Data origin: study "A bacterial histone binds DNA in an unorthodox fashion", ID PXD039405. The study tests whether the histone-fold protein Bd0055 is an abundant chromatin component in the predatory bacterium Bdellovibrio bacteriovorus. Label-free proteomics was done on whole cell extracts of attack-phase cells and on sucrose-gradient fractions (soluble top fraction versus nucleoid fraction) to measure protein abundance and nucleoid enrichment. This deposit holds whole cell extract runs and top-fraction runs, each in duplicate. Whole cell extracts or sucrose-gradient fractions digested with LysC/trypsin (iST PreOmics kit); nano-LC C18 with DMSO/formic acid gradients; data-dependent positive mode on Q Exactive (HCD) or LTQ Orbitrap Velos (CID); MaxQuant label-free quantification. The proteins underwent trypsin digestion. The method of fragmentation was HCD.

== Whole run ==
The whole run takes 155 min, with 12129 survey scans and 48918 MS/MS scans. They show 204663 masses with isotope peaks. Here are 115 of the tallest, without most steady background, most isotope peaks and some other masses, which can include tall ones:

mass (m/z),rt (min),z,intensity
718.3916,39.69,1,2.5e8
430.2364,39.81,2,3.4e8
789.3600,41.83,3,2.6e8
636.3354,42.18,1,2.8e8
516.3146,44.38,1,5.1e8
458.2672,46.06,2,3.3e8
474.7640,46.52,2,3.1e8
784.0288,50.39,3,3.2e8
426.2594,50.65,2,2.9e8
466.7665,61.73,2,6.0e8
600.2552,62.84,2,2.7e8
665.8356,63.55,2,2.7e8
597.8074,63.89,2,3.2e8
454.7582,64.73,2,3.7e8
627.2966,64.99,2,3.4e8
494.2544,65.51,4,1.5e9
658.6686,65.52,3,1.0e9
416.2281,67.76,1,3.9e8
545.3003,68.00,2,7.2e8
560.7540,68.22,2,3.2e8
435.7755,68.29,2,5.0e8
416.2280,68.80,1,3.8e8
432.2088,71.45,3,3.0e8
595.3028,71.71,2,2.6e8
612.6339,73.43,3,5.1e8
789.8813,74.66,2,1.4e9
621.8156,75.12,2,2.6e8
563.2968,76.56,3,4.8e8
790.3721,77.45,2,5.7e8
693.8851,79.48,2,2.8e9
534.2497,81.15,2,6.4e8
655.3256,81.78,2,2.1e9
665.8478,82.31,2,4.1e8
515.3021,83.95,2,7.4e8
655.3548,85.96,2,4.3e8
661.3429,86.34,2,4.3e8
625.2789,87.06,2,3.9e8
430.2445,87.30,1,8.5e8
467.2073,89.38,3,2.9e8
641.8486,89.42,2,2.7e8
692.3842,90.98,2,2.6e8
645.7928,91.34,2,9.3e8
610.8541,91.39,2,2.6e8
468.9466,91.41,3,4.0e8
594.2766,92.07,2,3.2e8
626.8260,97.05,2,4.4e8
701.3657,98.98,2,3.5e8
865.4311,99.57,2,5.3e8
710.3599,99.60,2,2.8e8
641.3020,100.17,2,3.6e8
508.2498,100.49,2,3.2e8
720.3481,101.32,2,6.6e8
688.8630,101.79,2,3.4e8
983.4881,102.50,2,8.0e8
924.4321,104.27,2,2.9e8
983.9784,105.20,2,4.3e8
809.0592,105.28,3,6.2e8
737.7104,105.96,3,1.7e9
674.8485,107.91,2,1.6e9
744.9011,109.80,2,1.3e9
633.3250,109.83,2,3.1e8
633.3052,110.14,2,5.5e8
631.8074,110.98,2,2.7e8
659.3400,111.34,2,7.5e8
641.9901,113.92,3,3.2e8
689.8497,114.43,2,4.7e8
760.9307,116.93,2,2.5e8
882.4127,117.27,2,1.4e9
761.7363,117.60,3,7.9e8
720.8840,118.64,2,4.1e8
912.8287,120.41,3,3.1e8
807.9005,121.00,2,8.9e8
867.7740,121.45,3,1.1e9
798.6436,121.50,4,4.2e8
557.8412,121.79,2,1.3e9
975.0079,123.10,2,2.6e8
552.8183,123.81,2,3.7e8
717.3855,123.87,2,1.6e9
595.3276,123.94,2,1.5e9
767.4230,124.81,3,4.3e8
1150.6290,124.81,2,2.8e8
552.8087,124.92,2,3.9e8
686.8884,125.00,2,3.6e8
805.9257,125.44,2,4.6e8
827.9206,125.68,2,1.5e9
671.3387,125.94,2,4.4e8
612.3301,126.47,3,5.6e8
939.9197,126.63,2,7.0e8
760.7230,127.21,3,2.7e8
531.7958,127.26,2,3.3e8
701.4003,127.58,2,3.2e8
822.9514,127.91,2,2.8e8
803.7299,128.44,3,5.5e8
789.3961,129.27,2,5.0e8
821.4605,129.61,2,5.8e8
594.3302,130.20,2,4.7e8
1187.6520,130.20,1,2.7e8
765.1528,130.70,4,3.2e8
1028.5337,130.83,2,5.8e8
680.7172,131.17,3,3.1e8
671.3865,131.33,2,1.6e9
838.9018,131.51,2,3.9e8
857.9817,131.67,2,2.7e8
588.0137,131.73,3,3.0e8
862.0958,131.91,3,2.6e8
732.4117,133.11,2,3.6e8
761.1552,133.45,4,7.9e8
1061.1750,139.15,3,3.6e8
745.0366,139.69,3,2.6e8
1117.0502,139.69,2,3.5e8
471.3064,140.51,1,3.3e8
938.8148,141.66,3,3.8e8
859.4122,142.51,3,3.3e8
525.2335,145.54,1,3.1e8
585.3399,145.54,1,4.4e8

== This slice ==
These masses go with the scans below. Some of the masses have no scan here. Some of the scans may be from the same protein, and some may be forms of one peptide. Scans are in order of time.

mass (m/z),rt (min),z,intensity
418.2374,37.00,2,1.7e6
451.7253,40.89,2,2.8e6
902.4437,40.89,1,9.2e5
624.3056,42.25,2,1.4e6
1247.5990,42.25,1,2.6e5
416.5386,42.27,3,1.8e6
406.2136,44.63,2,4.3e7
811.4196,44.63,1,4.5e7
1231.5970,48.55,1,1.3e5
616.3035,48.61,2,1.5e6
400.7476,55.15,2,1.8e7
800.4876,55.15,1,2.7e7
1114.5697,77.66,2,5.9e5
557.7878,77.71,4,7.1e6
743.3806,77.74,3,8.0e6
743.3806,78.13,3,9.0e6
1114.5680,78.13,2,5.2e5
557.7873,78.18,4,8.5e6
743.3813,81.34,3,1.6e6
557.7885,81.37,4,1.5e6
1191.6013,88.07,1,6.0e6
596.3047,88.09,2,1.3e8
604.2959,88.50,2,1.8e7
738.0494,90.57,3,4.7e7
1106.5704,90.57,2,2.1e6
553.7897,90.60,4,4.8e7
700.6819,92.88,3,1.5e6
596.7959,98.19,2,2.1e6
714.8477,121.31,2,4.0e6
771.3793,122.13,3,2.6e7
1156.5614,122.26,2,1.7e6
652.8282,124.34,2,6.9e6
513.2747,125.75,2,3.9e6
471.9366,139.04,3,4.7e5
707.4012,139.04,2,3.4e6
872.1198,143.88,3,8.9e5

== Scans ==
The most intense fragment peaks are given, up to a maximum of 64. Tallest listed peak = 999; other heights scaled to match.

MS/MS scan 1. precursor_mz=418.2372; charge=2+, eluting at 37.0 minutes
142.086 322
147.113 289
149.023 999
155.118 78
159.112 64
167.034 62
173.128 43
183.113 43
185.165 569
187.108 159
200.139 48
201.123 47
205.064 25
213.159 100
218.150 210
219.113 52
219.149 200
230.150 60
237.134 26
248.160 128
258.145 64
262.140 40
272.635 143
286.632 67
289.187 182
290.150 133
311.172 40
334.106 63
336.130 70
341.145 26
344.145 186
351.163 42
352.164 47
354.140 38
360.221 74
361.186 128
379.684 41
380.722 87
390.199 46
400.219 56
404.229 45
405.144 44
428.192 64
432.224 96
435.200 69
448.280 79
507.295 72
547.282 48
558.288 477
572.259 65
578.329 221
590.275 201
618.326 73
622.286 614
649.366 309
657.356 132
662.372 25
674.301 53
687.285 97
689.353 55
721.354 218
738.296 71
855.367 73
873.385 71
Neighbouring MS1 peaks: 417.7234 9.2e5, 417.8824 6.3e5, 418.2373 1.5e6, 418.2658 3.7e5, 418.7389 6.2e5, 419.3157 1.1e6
Fragment annotation:
* 147.113 = y1+
* 159.112 = a1+
* 200.139 = y2-H2O+
* 201.123 = y2-NH3+
* 218.150 = y2+
* 230.150 = a2+
* 258.145 = b2+
* 289.187 = y3+
* 290.150 = internal AAF
* 311.172 = b3-H2O+
* 360.221 = y4+
* 361.186 = internal AAFA
* 507.295 = y5+
* 547.282 = b5+
* 578.329 = y6+
* 618.326 = b6+
* 649.366 = y7+
* 689.353 = b7+
Leading candidate: K[Carboxymethyl]AAFAAAK (confidence 75%)

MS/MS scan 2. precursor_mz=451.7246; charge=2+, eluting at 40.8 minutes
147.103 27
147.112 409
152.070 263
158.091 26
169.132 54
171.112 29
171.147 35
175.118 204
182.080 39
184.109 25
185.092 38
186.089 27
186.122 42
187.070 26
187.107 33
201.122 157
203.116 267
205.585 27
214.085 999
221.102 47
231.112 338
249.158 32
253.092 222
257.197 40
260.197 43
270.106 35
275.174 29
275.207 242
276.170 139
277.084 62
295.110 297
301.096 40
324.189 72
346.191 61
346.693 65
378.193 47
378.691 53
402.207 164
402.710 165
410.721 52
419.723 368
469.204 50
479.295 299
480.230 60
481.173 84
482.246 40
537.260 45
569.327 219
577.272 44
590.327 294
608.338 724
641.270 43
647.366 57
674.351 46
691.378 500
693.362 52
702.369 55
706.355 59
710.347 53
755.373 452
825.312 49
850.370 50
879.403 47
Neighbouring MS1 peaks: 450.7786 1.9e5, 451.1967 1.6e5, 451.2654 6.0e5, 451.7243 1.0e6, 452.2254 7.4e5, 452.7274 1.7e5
Fragment annotation:
* 147.112 = y1+
* 231.112 = b2-CH4SO+
* 257.197 = y2-H2O+
* 275.207 = y2+
* 295.110 = b2+
* 346.191 = y6-CH4SO++
* 378.193 = y6++
* 419.723 = prec-CH4SO++
* 479.295 = y4+
* 481.173 = b4+
* 590.327 = y5-H2O+
* 608.338 = y5+
* 691.378 = y6-CH4SO+
* 755.373 = y6+
Leading candidate: FM[Oxidation]EGFKK (confidence 99%)

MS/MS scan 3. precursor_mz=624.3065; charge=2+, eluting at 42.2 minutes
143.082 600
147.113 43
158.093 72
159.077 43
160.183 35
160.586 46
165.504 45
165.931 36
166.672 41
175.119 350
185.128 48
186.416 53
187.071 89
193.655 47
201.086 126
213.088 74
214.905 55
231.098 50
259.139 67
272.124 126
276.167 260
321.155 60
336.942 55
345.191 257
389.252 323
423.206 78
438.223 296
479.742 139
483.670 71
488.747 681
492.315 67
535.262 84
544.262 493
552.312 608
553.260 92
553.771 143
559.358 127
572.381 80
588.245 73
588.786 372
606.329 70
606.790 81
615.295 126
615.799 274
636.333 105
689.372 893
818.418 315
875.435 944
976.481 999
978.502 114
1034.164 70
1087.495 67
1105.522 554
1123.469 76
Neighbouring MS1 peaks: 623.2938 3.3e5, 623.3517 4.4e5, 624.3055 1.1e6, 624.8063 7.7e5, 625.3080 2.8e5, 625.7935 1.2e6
Fragment annotation:
* 143.082 = b2+
* 158.093 = y1-NH3+
* 159.077 = internal TG
* 175.119 = y1+
* 187.071 = internal GE
* 201.086 = internal AE
* 213.088 = internal ET-H2O
* 231.098 = internal ET
* 259.139 = y2-NH3+
* 272.124 = b3+
* 276.167 = y2+
* 345.191 = y5++
* 389.252 = y3+
* 438.223 = y7++
* 479.742 = y8-H2O++
* 488.747 = y8++
* 544.262 = y9-H2O++
* 552.312 = y4+
* 553.260 = y9++
* 588.786 = y10++
* 615.295 = prec-H2O++
* 615.799 = prec-NH3++
* 689.372 = y5+
* 818.418 = y6+
* 875.435 = y7+
* 976.481 = y8+
* 1105.522 = y9+
Leading candidate: AAETGEHYITR (confidence 99%)

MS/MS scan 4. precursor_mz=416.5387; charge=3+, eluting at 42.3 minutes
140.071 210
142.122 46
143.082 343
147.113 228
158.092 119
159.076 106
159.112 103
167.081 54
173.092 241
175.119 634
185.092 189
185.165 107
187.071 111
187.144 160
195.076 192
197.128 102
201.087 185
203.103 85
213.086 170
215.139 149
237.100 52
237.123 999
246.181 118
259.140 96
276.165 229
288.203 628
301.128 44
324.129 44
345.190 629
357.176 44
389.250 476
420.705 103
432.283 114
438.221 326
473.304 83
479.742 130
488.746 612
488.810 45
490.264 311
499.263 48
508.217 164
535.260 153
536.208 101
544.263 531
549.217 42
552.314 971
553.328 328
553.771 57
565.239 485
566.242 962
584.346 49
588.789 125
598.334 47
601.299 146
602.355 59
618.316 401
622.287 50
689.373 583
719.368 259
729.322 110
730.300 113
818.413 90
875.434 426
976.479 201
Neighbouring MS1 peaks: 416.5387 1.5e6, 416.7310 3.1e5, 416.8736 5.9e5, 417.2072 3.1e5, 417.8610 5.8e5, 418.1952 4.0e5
The same neutral mass as scan 3, at another charge and at about the same time. Shared peaks include that scan's y5+, y5++, y6+, y7+, y7++, y8+, y8++ and y10++.
Fragment annotation:
* 143.082 = b2+
* 158.092 = y1-NH3+
* 159.076 = internal TG
* 173.092 = internal AE-CO
* 175.119 = y1+
* 187.071 = internal GE
* 187.144 = internal IT-CO
* 197.128 = internal IT-H2O
* 201.087 = internal AE
* 215.139 = internal IT
* 259.140 = y2-NH3+
* 276.165 = y2+
* 301.128 = internal HY
* 324.129 = internal GEH
* 345.190 = y5++
* 389.250 = y3+
* 438.221 = y7++
* 479.742 = y8-H2O++
* 488.746 = y8++
* 544.263 = y9-H2O++
* 552.314 = y4+
* 588.789 = y10++
* 689.373 = y5+
* 818.413 = y6+
* 875.434 = y7+
* 976.479 = y8+
Leading candidate: AAETGEHYITR (confidence 99%)

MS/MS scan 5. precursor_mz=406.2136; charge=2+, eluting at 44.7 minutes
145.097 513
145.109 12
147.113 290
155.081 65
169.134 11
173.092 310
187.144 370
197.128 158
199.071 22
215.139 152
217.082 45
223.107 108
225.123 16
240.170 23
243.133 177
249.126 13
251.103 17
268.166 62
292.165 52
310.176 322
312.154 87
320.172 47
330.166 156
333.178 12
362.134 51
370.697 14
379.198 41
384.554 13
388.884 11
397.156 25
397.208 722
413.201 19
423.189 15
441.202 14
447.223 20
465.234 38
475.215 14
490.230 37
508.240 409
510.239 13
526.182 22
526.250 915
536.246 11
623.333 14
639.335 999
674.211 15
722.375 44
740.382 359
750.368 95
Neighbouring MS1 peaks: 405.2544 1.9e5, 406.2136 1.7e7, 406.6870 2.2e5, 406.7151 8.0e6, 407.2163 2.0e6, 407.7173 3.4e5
Fragment annotation:
* 145.097 = a2+
* 147.113 = y1+
* 155.081 = b2-H2O+
* 173.092 = b2+
* 187.144 = internal TI-CO
* 197.128 = internal TI-H2O
* 199.071 = internal ES-H2O
* 215.139 = internal TI
* 217.082 = internal ES
* 223.107 = internal SY-CO
* 225.123 = internal IE-H2O
* 243.133 = internal IE
* 251.103 = internal SY
* 268.166 = b3-H2O+
* 292.165 = y2-H2O+
* 310.176 = y2+
* 312.154 = internal IES-H2O
* 320.172 = y5++
* 330.166 = internal IES
* 370.697 = y6++
* 379.198 = y3-H2O+
* 397.208 = y3+
* 508.240 = y4-H2O+
* 526.250 = y4+
* 639.335 = y5+
* 722.375 = y6-H2O+
* 740.382 = y6+
Leading candidate: ATIESYK (confidence 99%)

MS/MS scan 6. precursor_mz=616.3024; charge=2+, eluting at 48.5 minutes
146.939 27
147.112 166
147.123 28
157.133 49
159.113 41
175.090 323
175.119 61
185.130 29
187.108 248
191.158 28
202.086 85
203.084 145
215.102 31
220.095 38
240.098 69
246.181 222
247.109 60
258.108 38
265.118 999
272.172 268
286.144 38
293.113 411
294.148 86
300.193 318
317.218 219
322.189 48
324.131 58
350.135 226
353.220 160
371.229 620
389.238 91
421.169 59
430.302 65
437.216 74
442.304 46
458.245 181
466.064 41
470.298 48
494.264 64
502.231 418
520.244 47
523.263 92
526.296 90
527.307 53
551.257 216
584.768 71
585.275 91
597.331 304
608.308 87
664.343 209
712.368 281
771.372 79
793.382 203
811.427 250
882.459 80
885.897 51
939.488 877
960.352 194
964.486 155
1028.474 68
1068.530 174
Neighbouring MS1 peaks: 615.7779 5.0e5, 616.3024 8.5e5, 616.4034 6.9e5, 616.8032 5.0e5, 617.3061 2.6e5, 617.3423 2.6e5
Fragment annotation:
* 147.112 = y1+
* 187.108 = internal VD-CO
* 215.102 = internal VD
* 240.098 = internal EGA-H2O
* 258.108 = internal EGA
* 265.118 = a2+
* 293.113 = b2+
* 322.189 = internal AHI
* 324.131 = internal DAH
* 350.135 = b3+
* 371.229 = y3-H2O+
* 389.238 = y3+
* 421.169 = b4+
* 437.216 = internal DAHI
* 502.231 = b5-H2O+
* 520.244 = b5+
* 526.296 = y4+
* 597.331 = y5+
* 712.368 = y6+
* 811.427 = y7+
* 882.459 = y8+
* 939.488 = y9+
* 1068.530 = y10+
Leading candidate: YEGAVDAHIEK (confidence 99%)

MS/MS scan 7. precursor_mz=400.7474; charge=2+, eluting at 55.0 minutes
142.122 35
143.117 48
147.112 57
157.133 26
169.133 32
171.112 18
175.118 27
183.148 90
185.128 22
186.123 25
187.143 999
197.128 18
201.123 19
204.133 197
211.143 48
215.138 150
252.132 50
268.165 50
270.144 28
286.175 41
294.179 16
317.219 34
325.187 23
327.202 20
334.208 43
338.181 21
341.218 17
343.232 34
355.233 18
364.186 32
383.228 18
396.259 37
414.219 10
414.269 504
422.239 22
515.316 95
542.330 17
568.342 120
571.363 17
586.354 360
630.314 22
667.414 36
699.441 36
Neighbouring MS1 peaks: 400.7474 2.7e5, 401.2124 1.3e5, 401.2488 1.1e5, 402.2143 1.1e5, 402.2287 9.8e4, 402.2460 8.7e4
Fragment annotation:
* 143.117 = internal IG-CO
* 147.112 = y1+
* 157.133 = internal LA-CO
* 171.112 = internal IG
* 183.148 = internal PI-CO
* 185.128 = internal LA
* 186.123 = y2-H2O+
* 187.143 = a2+
* 197.128 = b2-H2O+
* 204.133 = y2+
* 211.143 = internal PI
* 215.138 = b2+
* 252.132 = internal ATP-H2O
* 268.165 = b3-H2O+
* 270.144 = internal ATP
* 286.175 = b3+
* 317.219 = y3+
* 341.218 = y7-H2O++
* 383.228 = internal LATP
* 396.259 = y4-H2O+
* 414.269 = y4+
* 515.316 = y5+
* 568.342 = y6-H2O+
* 586.354 = y6+
* 699.441 = y7+
Leading candidate: TLATPIGK (confidence 99%)

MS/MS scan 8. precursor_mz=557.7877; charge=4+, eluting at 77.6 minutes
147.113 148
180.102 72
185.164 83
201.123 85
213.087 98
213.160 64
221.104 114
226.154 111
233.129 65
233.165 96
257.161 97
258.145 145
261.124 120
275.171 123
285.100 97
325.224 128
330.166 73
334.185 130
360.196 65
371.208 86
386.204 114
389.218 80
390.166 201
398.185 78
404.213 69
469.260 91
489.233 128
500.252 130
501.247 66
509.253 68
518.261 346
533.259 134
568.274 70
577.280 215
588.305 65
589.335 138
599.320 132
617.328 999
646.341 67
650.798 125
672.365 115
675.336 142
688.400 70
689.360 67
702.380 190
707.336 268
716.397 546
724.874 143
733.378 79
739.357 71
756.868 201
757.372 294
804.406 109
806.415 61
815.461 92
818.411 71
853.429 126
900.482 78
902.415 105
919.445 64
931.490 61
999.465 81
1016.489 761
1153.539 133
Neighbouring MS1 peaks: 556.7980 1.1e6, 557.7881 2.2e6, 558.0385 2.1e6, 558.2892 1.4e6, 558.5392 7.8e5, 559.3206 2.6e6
Fragment annotation:
* 147.113 = y1+
* 185.164 = internal VL-CO
* 201.123 = internal SL
* 213.087 = internal PD
* 213.160 = internal VL
* 226.154 = b2+
* 233.129 = internal PY-CO
* 257.161 = y2-H2O+
* 258.145 = y2-NH3+
* 261.124 = internal PY
* 275.171 = y2+
* 285.100 = internal M[Oxidation]H
* 330.166 = internal SLE
* 360.196 = internal VLM[Oxidation]
* 371.208 = b3-H2O+
* 386.204 = y3-H2O+
* 389.218 = b3+
* 390.166 = internal PYE
* 398.185 = internal LM[Oxidation]H
* 404.213 = y3+
* 489.233 = internal PYEV
* 500.252 = b4-H2O+
* 518.261 = b4+
* 533.259 = y4+
* 568.274 = y10-H2O++
* 577.280 = y10++
* 588.305 = internal PYEVV
* 589.335 = a5+
* 599.320 = b5-H2O+
* 617.328 = b5+
* 646.341 = y5+
* 650.798 = y11++
* 675.336 = y12-CH4SO++
* 688.400 = a6+
* 707.336 = y12++
* 716.397 = b6+
* 724.874 = y13-CH4SO++
* 733.378 = y6+
* 756.868 = y13++
* 757.372 = y13++ M+1
* 804.406 = y7+
* 806.415 = y14++
* 815.461 = b7+
* 902.415 = y8-NH3+
* 919.445 = y8+
* 999.465 = y9-NH3+
* 1016.489 = y9+
* 1153.539 = y10+
Leading candidate: KPYEVVVLM[Oxidation]HPDASLEEQK (confidence 99%)

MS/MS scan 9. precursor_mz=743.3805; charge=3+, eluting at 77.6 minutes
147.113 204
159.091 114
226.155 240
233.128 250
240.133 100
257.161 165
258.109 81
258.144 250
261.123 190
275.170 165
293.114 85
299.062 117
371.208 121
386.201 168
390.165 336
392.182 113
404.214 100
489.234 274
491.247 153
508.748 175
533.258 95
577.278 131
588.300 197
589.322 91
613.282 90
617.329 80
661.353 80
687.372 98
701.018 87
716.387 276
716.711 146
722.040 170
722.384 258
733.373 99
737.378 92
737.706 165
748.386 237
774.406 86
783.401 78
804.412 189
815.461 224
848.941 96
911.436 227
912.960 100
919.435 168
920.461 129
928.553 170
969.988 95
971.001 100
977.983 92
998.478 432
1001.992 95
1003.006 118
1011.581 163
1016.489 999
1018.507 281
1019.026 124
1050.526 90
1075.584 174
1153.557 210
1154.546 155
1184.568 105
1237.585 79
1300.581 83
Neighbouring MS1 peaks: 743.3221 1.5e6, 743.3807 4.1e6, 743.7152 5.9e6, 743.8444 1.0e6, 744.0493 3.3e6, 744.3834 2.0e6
The same neutral mass as scan 8, in a different charge state and at about the same time. Shared peaks include scan 8's y3+, y4+, y6+, y7+, y8+, y9+, y10+ and y10++.
Fragment annotation:
* 147.113 = y1+
* 226.155 = b2+
* 233.128 = internal PY-CO
* 257.161 = y2-H2O+
* 258.109 = internal EQ
* 258.144 = y2-NH3+
* 261.123 = internal PY
* 275.170 = y2+
* 293.114 = internal YE
* 371.208 = b3-H2O+
* 386.201 = y3-H2O+
* 390.165 = internal PYE
* 392.182 = internal YEV
* 404.214 = y3+
* 489.234 = internal PYEV
* 491.247 = internal YEVV
* 508.748 = y9++
* 533.258 = y4+
* 577.278 = y10++
* 588.300 = internal PYEVV
* 613.282 = internal PDASLE
* 617.329 = b5+
* 687.372 = internal PYEVVV
* 733.373 = y6+
* 737.378 = prec-H2O+++
* 737.706 = prec-NH3+++
* 748.386 = b13++
* 804.412 = y7+
* 815.461 = b7+
* 912.960 = b16++
* 919.435 = y8+
* 920.461 = y16++
* 928.553 = b8+
* 969.988 = y17-CH4SO++
* 998.478 = y9-H2O+
* 1001.992 = y17++
* 1011.581 = b9-CH4SO+
* 1016.489 = y9+
* 1050.526 = y18++
* 1075.584 = b9+
* 1153.557 = y10+
* 1300.581 = y11+
Leading candidate: KPYEVVVLM[Oxidation]HPDASLEEQK (confidence 99%)

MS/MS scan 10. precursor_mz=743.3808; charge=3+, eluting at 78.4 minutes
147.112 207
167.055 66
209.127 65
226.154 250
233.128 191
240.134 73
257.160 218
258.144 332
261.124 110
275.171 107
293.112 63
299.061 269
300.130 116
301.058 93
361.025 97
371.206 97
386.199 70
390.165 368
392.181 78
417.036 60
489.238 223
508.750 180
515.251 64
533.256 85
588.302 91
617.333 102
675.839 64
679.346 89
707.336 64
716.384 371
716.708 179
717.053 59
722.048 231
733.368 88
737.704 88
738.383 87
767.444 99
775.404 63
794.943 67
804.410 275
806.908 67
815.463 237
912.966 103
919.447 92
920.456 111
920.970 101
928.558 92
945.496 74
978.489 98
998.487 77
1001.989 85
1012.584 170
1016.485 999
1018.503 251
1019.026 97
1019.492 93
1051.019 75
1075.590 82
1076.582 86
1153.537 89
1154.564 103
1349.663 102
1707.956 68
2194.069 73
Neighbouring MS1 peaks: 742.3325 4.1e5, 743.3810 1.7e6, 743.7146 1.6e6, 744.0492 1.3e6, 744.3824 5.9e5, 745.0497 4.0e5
The same precursor as scan 9. Recurring here: scan 9's y6+, y7+, y8+, y9+, y9++, y10+, y16++ and y17++.
Fragment annotation:
* 147.112 = y1+
* 209.127 = b2-NH3+
* 226.154 = b2+
* 233.128 = internal PY-CO
* 257.160 = y2-H2O+
* 258.144 = y2-NH3+
* 261.124 = internal PY
* 275.171 = y2+
* 293.112 = internal YE
* 371.206 = b3-H2O+
* 386.199 = y3-H2O+
* 390.165 = internal PYE
* 392.181 = internal YEV
* 508.750 = y9++
* 515.251 = y4-H2O+
* 533.256 = y4+
* 588.302 = internal PYEVV
* 617.333 = b5+
* 707.336 = y12++
* 716.384 = b6+
* 722.048 = prec-CH4SO+++
* 733.368 = y6+
* 737.704 = prec-NH3+++
* 804.410 = y7+
* 815.463 = b7+
* 912.966 = b16++
* 919.447 = y8+
* 920.456 = y16++
* 928.558 = b8+
* 998.487 = y9-H2O+
* 1001.989 = y17++
* 1016.485 = y9+
* 1075.590 = b9+
* 1153.537 = y10+
* 1349.663 = y12-CH4SO+
Leading candidate: KPYEVVVLM[Oxidation]HPDASLEEQK (confidence 99%)

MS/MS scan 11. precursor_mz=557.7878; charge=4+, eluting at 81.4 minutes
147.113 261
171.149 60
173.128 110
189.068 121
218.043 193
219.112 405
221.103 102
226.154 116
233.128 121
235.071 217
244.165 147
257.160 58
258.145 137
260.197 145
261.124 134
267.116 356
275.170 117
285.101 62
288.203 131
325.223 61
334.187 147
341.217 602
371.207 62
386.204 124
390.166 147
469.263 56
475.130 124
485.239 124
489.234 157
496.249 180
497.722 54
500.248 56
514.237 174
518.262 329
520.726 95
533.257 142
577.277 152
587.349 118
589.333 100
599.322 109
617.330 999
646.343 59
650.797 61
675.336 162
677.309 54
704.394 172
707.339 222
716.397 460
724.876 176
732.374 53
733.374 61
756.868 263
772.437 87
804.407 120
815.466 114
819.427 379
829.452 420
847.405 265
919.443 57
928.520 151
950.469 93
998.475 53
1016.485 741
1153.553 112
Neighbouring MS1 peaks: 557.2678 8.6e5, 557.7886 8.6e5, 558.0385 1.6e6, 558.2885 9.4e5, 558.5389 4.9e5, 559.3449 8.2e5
Same precursor as scan 8, but 4 min later. The peaks in common include that scan's y7+, y8+, y9+, y10+, y10++, y11++, y12++ and y13++.
Fragment annotation:
* 147.113 = y1+
* 226.154 = b2+
* 233.128 = internal PY-CO
* 257.160 = y2-H2O+
* 258.145 = y2-NH3+
* 261.124 = internal PY
* 275.170 = y2+
* 285.101 = internal M[Oxidation]H
* 371.207 = b3-H2O+
* 386.204 = y3-H2O+
* 390.166 = internal PYE
* 489.234 = internal PYEV
* 500.248 = b4-H2O+
* 518.262 = b4+
* 533.257 = y4+
* 577.277 = y10++
* 589.333 = a5+
* 599.322 = b5-H2O+
* 617.330 = b5+
* 646.343 = y5+
* 650.797 = y11++
* 675.336 = y12-CH4SO++
* 707.339 = y12++
* 716.397 = b6+
* 724.876 = y13-CH4SO++
* 733.374 = y6+
* 756.868 = y13++
* 804.407 = y7+
* 815.466 = b7+
* 919.443 = y8+
* 998.475 = y9-H2O+
* 1016.485 = y9+
* 1153.553 = y10+
Leading candidate: KPYEVVVLM[Oxidation]HPDASLEEQK (confidence 99%)

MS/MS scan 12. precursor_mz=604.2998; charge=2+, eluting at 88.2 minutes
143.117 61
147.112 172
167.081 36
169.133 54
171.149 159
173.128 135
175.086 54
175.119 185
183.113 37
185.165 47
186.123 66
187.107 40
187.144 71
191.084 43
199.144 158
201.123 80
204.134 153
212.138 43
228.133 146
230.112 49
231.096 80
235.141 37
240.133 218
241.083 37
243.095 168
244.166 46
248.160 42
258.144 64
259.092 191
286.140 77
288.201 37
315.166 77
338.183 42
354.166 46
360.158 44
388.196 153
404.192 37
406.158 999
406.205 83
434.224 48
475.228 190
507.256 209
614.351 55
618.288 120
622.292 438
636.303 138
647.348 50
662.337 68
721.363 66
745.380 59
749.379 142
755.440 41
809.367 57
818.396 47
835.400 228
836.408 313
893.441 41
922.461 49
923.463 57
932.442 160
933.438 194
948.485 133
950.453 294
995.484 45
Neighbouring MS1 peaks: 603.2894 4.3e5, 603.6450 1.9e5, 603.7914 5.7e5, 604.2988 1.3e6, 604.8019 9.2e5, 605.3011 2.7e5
Fragment annotation:
* 147.112 = y1+
* 186.123 = y2-H2O+
* 187.107 = y2-NH3+
* 204.134 = y2+
* 240.133 = b3-H2O+
* 258.144 = b3+
* 315.166 = internal SIN
* 388.196 = y3-H2O+
* 406.205 = y3+
* 507.256 = y4+
* 618.288 = y5-H2O+
* 636.303 = y5+
* 749.379 = y6+
* 818.396 = y7-H2O+
* 836.408 = y7+
* 932.442 = y8-H2O+
* 933.438 = y8-NH3+
* 950.453 = y8+
Leading candidate: GSINSLETW[Oxidation]GK (confidence 90%)

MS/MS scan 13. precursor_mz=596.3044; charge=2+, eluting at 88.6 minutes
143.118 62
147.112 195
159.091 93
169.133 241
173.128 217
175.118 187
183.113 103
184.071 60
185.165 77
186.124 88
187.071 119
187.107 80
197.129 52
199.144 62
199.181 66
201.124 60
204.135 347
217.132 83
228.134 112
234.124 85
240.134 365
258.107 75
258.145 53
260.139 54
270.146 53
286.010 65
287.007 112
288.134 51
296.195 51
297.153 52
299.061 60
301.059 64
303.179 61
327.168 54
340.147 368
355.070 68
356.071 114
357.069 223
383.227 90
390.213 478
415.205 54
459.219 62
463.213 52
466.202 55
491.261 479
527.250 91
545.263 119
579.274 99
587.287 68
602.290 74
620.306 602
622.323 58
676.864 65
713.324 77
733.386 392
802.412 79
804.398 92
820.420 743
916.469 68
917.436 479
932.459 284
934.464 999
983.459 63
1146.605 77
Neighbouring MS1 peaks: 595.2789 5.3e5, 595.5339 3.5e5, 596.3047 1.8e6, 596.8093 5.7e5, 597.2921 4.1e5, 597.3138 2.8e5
Against scan 12, this peptide measures about 15.99 Da lighter. The peaks in common include that scan's b3+, y1+ and y2+. Shifted by that mass: that scan's y3+ to 390.213, y4+ to 491.261, y5+ to 620.306, y6+ to 733.386, y7+ to 820.420.
Fragment annotation:
* 147.112 = y1+
* 159.091 = immonium W
* 173.128 = internal SI-CO
* 183.113 = internal SI-H2O
* 186.124 = y2-H2O+
* 187.107 = y2-NH3+
* 201.124 = internal SI
* 204.135 = y2+
* 228.134 = internal IN
* 240.134 = b3-H2O+
* 258.145 = b3+
* 260.139 = internal TW-CO
* 288.134 = internal TW
* 390.213 = y3+
* 459.219 = b5+
* 491.261 = y4+
* 602.290 = y5-H2O+
* 620.306 = y5+
* 733.386 = y6+
* 802.412 = y7-H2O+
* 820.420 = y7+
* 917.436 = y8-NH3+
* 934.464 = y8+
Leading candidate: GSINSLETWGK (confidence 99%)

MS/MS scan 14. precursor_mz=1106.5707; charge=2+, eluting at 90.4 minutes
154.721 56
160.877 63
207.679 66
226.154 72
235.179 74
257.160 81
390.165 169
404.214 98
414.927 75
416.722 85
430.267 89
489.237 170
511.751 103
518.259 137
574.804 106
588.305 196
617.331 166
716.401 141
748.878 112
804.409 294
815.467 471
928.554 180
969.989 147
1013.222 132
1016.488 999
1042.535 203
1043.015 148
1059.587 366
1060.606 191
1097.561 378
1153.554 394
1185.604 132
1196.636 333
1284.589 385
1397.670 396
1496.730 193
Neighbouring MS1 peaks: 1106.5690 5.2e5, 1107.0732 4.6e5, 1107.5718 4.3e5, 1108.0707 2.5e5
Compared with scan 9, the neutral mass is about 15.99 Da lighter. Recurring here: scan 9's b2+, b5+, b7+, b8+, y3+, y7+, y9+ and y10+. Moved by the same mass, divided by the ion's charge: scan 9's b9+ to 1059.587, y11+ to 1284.589, y18++ to 1042.535.
Fragment annotation:
* 226.154 = b2+
* 257.160 = y2-H2O+
* 390.165 = internal PYE
* 404.214 = y3+
* 489.237 = internal PYEV
* 518.259 = b4+
* 588.305 = internal PYEVV
* 617.331 = b5+
* 716.401 = b6+
* 748.878 = y13++
* 804.409 = y7+
* 815.467 = b7+
* 928.554 = b8+
* 1016.488 = y9+
* 1042.535 = y18++
* 1059.587 = b9+
* 1097.561 = prec-H2O++
* 1153.554 = y10+
* 1196.636 = b10+
* 1284.589 = y11+
* 1397.670 = y12+
* 1496.730 = y13+
Leading candidate: KPYEVVVLMHPDASLEEQK (confidence 99%)

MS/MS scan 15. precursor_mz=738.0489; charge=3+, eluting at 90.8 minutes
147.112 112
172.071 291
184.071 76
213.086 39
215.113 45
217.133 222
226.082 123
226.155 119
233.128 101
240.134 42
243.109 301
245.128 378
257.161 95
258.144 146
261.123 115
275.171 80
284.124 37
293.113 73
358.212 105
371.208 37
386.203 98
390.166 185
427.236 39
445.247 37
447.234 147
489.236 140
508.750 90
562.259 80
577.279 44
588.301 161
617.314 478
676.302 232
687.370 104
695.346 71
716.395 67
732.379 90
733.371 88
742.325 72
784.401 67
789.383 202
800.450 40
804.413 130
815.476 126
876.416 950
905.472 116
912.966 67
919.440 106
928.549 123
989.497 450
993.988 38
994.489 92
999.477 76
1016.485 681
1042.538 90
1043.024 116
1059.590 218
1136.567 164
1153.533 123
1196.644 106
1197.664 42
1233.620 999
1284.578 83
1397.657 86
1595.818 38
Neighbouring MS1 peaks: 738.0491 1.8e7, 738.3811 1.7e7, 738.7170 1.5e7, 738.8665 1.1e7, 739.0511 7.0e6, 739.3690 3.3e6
The same neutral mass as scan 14, in a different charge state and at about the same time. Recurring here: that scan's b9+, b10+, y7+, y9+, y10+, y11+, y12+ and y18++.
Fragment annotation:
* 147.112 = y1+
* 226.155 = b2+
* 257.161 = y2-H2O+
* 258.144 = y2-NH3+
* 275.171 = y2+
* 284.124 = internal PDA
* 371.208 = b3-H2O+
* 386.203 = y3-H2O+
* 390.166 = internal PYE
* 489.236 = internal PYEV
* 508.750 = y9++
* 577.279 = y10++
* 588.301 = internal PYEVV
* 687.370 = internal PYEVVV
* 695.346 = y18+++
* 716.395 = b6+
* 732.379 = prec-NH3+++
* 733.371 = y6+
* 804.413 = y7+
* 815.476 = b7+
* 919.440 = y8+
* 928.549 = b8+
* 993.988 = y17++
* 999.477 = y9-NH3+
* 1016.485 = y9+
* 1042.538 = y18++
* 1059.590 = b9+
* 1153.533 = y10+
* 1196.644 = b10+
* 1284.578 = y11+
* 1397.657 = y12+
* 1595.818 = y14+
Leading candidate: KPYEVVVLMHPDASLEEQK (confidence 99%)

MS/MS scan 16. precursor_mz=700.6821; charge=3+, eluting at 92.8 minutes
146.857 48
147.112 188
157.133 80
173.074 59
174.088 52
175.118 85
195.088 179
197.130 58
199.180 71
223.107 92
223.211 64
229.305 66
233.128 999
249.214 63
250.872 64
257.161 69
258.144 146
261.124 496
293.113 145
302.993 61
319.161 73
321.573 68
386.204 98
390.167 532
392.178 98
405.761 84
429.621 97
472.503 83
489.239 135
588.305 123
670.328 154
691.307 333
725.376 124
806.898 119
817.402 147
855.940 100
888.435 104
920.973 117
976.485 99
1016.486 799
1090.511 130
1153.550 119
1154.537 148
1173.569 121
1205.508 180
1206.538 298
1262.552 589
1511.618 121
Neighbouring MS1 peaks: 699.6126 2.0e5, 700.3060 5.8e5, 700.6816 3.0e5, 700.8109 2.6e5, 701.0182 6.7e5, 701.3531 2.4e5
Against scan 9, the neutral mass is about 128.10 Da lighter. The peaks in common include that scan's y1+, y9+ and y10+. Moved by the same mass: scan 9's b5+ to 489.239 (b4+ here).
Fragment annotation:
* 147.112 = y1+
* 233.128 = a2+
* 257.161 = y2-H2O+
* 258.144 = y2-NH3+
* 261.124 = b2+
* 293.113 = internal YE
* 386.204 = y3-H2O+
* 390.167 = b3+
* 489.239 = b4+
* 588.305 = b5+
* 855.940 = y15++
* 1016.486 = y9+
* 1153.550 = y10+
Leading candidate: PYEVVVLM[Oxidation]HPDASLEEQK (confidence 90%)

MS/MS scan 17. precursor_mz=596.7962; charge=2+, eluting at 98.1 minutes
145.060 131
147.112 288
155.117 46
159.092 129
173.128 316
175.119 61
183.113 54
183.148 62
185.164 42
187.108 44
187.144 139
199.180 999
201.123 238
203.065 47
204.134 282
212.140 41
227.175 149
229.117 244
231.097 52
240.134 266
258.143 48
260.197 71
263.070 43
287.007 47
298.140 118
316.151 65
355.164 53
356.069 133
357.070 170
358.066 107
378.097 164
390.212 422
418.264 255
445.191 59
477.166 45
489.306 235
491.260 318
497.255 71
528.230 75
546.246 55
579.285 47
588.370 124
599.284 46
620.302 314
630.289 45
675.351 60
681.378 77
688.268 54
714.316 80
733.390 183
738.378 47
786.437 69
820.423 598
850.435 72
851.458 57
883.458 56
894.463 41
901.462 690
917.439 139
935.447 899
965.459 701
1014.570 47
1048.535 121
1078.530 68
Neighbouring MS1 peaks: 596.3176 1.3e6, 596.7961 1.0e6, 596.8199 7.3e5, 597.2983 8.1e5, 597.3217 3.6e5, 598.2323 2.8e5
Relative to scan 13, the neutral mass is about 0.98 Da heavier. Shared peaks include scan 13's b3+, y1+, y2+, y3+, y4+, y5+, y6+ and y7+. Shifted by that mass: scan 13's y8+ to 935.447.
Fragment annotation:
* 145.060 = b2+
* 147.112 = y1+
* 159.092 = immonium W
* 187.108 = y2-NH3+
* 204.134 = y2+
* 240.134 = b3-H2O+
* 258.143 = b3+
* 298.140 = internal SIN[Deamidated]-H2O
* 316.151 = internal SIN[Deamidated]
* 355.164 = b4-H2O+
* 390.212 = y3+
* 445.191 = internal N[Deamidated]SLE
* 491.260 = y4+
* 620.302 = y5+
* 733.390 = y6+
* 820.423 = y7+
* 917.439 = y8-H2O+
* 935.447 = y8+
* 1048.535 = y9+
Leading candidate: GSIN[Deamidated]SLETWGK (confidence 99%)

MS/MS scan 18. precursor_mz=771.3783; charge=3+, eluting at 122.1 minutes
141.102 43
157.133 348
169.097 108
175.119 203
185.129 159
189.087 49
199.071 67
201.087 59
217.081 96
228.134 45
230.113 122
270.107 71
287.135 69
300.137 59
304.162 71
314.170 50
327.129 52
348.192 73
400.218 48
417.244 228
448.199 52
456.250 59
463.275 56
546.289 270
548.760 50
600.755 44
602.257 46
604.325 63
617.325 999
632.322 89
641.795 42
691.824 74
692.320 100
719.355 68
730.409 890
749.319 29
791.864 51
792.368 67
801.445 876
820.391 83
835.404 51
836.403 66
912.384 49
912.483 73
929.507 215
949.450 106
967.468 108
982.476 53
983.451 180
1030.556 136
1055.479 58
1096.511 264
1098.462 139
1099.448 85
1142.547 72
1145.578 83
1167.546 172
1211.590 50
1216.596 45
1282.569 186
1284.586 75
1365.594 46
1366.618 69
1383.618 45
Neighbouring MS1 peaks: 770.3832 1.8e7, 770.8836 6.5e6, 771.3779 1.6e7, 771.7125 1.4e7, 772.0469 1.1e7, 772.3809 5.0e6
Fragment annotation:
* 157.133 = a2+
* 175.119 = y1+
* 185.129 = b2+
* 189.087 = internal ST
* 199.071 = internal DT-H2O
* 201.087 = internal EA
* 217.081 = internal DT
* 230.113 = internal TQ
* 287.135 = y2-NH3+
* 304.162 = y2+
* 314.170 = internal IAE
* 348.192 = b3+
* 400.218 = y3-NH3+
* 417.244 = y3+
* 448.199 = internal YFH
* 456.250 = y8-H2O++
* 546.289 = y4+
* 548.760 = b9++
* 604.325 = a5+
* 617.325 = y5+
* 632.322 = b5+
* 641.795 = b11++
* 692.320 = b12++
* 719.355 = b6+
* 730.409 = y6+
* 791.864 = b14++
* 792.368 = b14++ M+1
* 801.445 = y7+
* 820.391 = b7+
* 912.483 = y8-NH3+
* 929.507 = y8+
* 949.450 = b8-H2O+
* 967.468 = b8+
* 1030.556 = y9+
* 1096.511 = b9+
* 1145.578 = y10+
* 1167.546 = b10+
* 1282.569 = b11+
* 1383.618 = b12+
Leading candidate: AIYFHSTFEADTQAIAELER (confidence 99%)

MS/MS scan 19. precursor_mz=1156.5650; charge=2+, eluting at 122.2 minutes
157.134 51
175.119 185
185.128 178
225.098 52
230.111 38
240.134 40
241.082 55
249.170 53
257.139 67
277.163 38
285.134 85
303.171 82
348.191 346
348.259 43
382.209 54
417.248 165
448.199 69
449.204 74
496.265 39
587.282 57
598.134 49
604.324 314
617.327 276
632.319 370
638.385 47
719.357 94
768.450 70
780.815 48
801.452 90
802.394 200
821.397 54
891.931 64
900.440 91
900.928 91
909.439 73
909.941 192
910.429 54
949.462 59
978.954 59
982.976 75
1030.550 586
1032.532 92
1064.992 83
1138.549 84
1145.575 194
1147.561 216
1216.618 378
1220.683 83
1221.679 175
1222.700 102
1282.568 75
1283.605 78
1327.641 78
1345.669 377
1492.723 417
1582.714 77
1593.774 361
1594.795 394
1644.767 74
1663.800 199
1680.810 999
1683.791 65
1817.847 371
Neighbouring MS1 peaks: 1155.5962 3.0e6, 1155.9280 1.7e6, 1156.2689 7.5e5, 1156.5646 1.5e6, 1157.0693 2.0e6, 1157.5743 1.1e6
The same neutral mass as scan 18, at another charge and at about the same time. The peaks in common include that scan's b6+, b11+, y1+, y3+, y5+, y7+, y9+ and y10+.
Fragment annotation:
* 157.134 = a2+
* 175.119 = y1+
* 185.128 = b2+
* 225.098 = internal HS
* 230.111 = internal TQ
* 257.139 = internal FH-CO
* 285.134 = internal FH
* 348.191 = b3+
* 417.248 = y3+
* 448.199 = internal YFH
* 449.204 = internal TFEA
* 604.324 = a5+
* 617.327 = y5+
* 632.319 = b5+
* 719.357 = b6+
* 801.452 = y7+
* 802.394 = b7-H2O+
* 900.440 = y16-H2O++
* 900.928 = y16-NH3++
* 909.439 = y16++
* 949.462 = b8-H2O+
* 982.976 = y17++
* 1030.550 = y9+
* 1145.575 = y10+
* 1147.561 = prec-H2O++
* 1216.618 = y11+
* 1282.568 = b11+
* 1327.641 = y12-H2O+
* 1345.669 = y12+
* 1492.723 = y13+
* 1582.714 = b14+
* 1593.774 = y14+
* 1663.800 = y15-NH3+
* 1680.810 = y15+
* 1817.847 = y16+
Leading candidate: AIYFHSTFEADTQAIAELER (confidence 99%)

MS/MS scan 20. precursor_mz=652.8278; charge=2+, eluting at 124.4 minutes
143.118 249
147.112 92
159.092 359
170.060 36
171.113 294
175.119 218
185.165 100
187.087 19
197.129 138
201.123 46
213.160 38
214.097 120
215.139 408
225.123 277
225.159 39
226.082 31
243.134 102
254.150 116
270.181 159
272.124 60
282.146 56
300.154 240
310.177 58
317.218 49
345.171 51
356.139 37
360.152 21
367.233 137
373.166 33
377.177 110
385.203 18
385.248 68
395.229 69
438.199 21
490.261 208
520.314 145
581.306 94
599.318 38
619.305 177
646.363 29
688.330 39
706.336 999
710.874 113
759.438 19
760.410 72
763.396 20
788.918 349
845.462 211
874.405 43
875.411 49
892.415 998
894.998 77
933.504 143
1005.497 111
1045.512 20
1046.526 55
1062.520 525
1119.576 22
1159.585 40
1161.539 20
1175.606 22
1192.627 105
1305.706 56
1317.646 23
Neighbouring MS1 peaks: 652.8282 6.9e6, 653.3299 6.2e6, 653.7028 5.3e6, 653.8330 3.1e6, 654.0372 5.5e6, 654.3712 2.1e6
Fragment annotation:
* 143.118 = internal LG-CO
* 159.092 = immonium W
* 171.113 = internal LG
* 175.119 = y1+
* 201.123 = internal LS
* 215.139 = a2+
* 225.123 = b2-H2O+
* 243.134 = b2+
* 282.146 = b3-H2O+
* 300.154 = b3+
* 360.152 = y3-NH3+
* 377.177 = y3+
* 395.229 = b4-H2O+
* 438.199 = y7-NH3++
* 490.261 = y4+
* 581.306 = b5-H2O+
* 599.318 = b5+
* 619.305 = y5+
* 688.330 = y6-H2O+
* 706.336 = y6+
* 874.405 = y7-H2O+
* 892.415 = y7+
* 1005.497 = y8+
* 1062.520 = y9+
* 1175.606 = y10+
Leading candidate: ELGLWSELSDR (confidence 99%)
Probably mixed in: WWGLNEPLYK (2+), giving y1+ 147.112, y2+ 310.177, b2+ 373.166, y4+ 520.314, y6+ 763.396, y8+ 933.504, y9+ 1119.576

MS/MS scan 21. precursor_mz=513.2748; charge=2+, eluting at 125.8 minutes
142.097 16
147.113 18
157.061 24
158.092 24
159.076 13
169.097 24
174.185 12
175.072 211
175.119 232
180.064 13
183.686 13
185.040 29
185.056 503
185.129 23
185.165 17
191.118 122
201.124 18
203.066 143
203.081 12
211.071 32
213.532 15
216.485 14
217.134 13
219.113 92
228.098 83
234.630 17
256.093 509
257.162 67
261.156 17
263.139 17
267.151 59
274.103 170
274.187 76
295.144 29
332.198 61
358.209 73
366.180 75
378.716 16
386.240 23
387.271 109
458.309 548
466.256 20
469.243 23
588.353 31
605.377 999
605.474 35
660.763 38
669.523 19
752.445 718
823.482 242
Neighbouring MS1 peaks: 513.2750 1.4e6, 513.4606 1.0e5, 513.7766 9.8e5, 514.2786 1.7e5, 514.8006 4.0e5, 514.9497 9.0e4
Fragment annotation:
* 158.092 = y1-NH3+
* 159.076 = internal SA
* 175.072 = a2+
* 175.119 = y1+
* 185.056 = b2-H2O+
* 185.129 = internal AL
* 191.118 = internal AF-CO
* 203.066 = b2+
* 219.113 = internal AF
* 256.093 = b3-H2O+
* 257.162 = y2-NH3+
* 267.151 = internal FF-CO
* 274.103 = b3+
* 274.187 = y2+
* 295.144 = internal FF
* 332.198 = internal FAL
* 366.180 = internal AFF
* 387.271 = y3+
* 458.309 = y4+
* 588.353 = y5-NH3+
* 605.377 = y5+
* 752.445 = y6+
* 823.482 = y7+
Leading candidate: DSAFFALVR (confidence 99%)

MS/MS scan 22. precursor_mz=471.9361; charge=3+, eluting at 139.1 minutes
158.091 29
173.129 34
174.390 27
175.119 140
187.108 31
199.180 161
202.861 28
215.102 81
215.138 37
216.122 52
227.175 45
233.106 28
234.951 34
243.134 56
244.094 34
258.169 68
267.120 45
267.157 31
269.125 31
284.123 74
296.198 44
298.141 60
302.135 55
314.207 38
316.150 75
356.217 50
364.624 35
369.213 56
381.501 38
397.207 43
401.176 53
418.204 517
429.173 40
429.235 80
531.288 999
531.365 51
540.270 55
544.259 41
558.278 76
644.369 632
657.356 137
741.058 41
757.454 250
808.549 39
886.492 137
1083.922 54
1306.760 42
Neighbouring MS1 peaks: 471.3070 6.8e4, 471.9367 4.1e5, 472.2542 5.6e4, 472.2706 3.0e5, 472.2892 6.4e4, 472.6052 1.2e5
Fragment annotation:
* 158.091 = y1-NH3+
* 175.119 = y1+
* 187.108 = a2+
* 199.180 = internal LL-CO
* 215.102 = b2+
* 215.138 = internal LE-CO
* 227.175 = internal LL
* 243.134 = internal LE
* 244.094 = internal NE
* 284.123 = b3-H2O+
* 296.198 = internal SLL-H2O
* 298.141 = internal DSL-H2O
* 302.135 = b3+
* 314.207 = internal SLL
* 316.150 = internal DSL
* 356.217 = internal LLE
* 397.207 = b4-H2O+
* 401.176 = y3-NH3+
* 418.204 = y3+
* 429.235 = internal DSLL
* 531.288 = y4+
* 644.369 = y5+
* 757.454 = y6+
* 886.492 = y7+
Leading candidate: VDSLLEILLNER (confidence 99%)

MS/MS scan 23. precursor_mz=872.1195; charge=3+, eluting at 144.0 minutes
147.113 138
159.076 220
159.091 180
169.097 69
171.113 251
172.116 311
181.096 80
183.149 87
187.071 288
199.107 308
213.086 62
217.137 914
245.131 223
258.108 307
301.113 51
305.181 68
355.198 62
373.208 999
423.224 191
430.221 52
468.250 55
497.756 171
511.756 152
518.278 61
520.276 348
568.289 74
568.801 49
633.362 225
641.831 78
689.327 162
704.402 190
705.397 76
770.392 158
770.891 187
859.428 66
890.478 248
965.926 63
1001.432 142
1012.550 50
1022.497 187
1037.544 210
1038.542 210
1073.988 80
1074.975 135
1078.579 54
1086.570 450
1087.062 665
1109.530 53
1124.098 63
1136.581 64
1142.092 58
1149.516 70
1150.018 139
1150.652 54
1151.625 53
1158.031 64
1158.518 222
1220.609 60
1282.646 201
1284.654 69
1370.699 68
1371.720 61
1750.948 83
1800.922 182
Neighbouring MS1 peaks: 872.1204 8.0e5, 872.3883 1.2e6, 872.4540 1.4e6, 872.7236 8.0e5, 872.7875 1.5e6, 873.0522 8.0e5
Fragment annotation:
* 147.113 = y1+
* 159.091 = immonium W
* 217.137 = a2+
* 245.131 = b2+
* 355.198 = y3-H2O+
* 373.208 = y3+
* 423.224 = internal PPLD
* 518.278 = internal LFWA
* 520.276 = y4+
* 633.362 = y5+
* 689.327 = internal PPLDHE
* 704.402 = y6+
* 890.478 = y7+
* 1037.544 = y8+
* 1038.542 = y8+ M+1
* 1086.570 = y18++
* 1370.699 = y11+
Leading candidate: MLPTPPLDHELGYLFWALFPEK (confidence 99%)

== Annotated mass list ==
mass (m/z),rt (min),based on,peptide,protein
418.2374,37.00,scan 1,K[Carboxymethyl]AAFAAAK (uncertain),"rpsF, if the peptide is right"
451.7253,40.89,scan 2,FM[Oxidation]EGFKK,rpsF
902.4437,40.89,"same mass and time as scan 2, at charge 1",FM[Oxidation]EGFKK,rpsF
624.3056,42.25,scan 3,AAETGEHYITR,Recombinase (Q6MKV6)
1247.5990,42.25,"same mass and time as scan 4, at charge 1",AAETGEHYITR,Recombinase (Q6MKV6)
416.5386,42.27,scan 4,AAETGEHYITR,Recombinase (Q6MKV6)
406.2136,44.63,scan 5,ATIESYK,rpsF
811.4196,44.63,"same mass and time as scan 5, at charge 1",ATIESYK,rpsF
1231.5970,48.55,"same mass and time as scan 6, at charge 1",YEGAVDAHIEK,Recombinase (Q6MKV6)
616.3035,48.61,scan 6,YEGAVDAHIEK,Recombinase (Q6MKV6)
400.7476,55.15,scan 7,TLATPIGK,rpsF
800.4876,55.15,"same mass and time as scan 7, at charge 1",TLATPIGK,rpsF
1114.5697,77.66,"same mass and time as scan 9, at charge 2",KPYEVVVLM[Oxidation]HPDASLEEQK,rpsF
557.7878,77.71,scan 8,KPYEVVVLM[Oxidation]HPDASLEEQK,rpsF
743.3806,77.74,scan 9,KPYEVVVLM[Oxidation]HPDASLEEQK,rpsF
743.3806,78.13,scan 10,KPYEVVVLM[Oxidation]HPDASLEEQK,rpsF
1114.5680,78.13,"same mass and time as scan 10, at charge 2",KPYEVVVLM[Oxidation]HPDASLEEQK,rpsF
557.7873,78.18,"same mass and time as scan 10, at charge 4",KPYEVVVLM[Oxidation]HPDASLEEQK,rpsF
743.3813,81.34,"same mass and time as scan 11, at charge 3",KPYEVVVLM[Oxidation]HPDASLEEQK,rpsF
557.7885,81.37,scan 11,KPYEVVVLM[Oxidation]HPDASLEEQK,rpsF
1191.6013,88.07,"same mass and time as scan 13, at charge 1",GSINSLETWGK,rpsF
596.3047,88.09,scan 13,GSINSLETWGK,rpsF
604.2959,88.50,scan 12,GSINSLETW[Oxidation]GK,rpsF
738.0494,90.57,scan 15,KPYEVVVLMHPDASLEEQK,rpsF
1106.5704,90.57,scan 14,KPYEVVVLMHPDASLEEQK,rpsF
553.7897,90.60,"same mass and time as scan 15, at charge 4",KPYEVVVLMHPDASLEEQK,rpsF
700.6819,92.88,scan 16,PYEVVVLM[Oxidation]HPDASLEEQK,rpsF
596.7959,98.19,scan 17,GSIN[Deamidated]SLETWGK,rpsF
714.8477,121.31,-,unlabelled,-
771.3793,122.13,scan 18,AIYFHSTFEADTQAIAELER,rpsF
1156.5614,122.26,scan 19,AIYFHSTFEADTQAIAELER,rpsF
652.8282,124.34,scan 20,ELGLWSELSDR,Recombinase (Q6MKV6)
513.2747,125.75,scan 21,DSAFFALVR,Recombinase (Q6MKV6)
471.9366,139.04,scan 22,VDSLLEILLNER,Recombinase (Q6MKV6)
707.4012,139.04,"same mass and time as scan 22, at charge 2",VDSLLEILLNER,Recombinase (Q6MKV6)
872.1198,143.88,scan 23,MLPTPPLDHELGYLFWALFPEK,Recombinase (Q6MKV6)

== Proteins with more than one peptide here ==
- Scans 2, 5, 7, 8, 9, 10, 11, 12, 13, 14, 15, 16, 17, 18 and 19: 7 peptides of Small ribosomal subunit protein bS6 (rpsF, Q6MRP3). These scans cover residues 8-26, 34-51, 53-60, 64-83 and 108-114 of its 152 residues. Scan 1 may belong here too.
- Scans 3, 4, 6, 20, 21, 22 and 23: 6 peptides of Recombinase (Bd2271, Q6MKV6). These scans cover residues 54-64, 116-126, 131-152, 222-230, 295-306 and 348-358 of its 696 residues.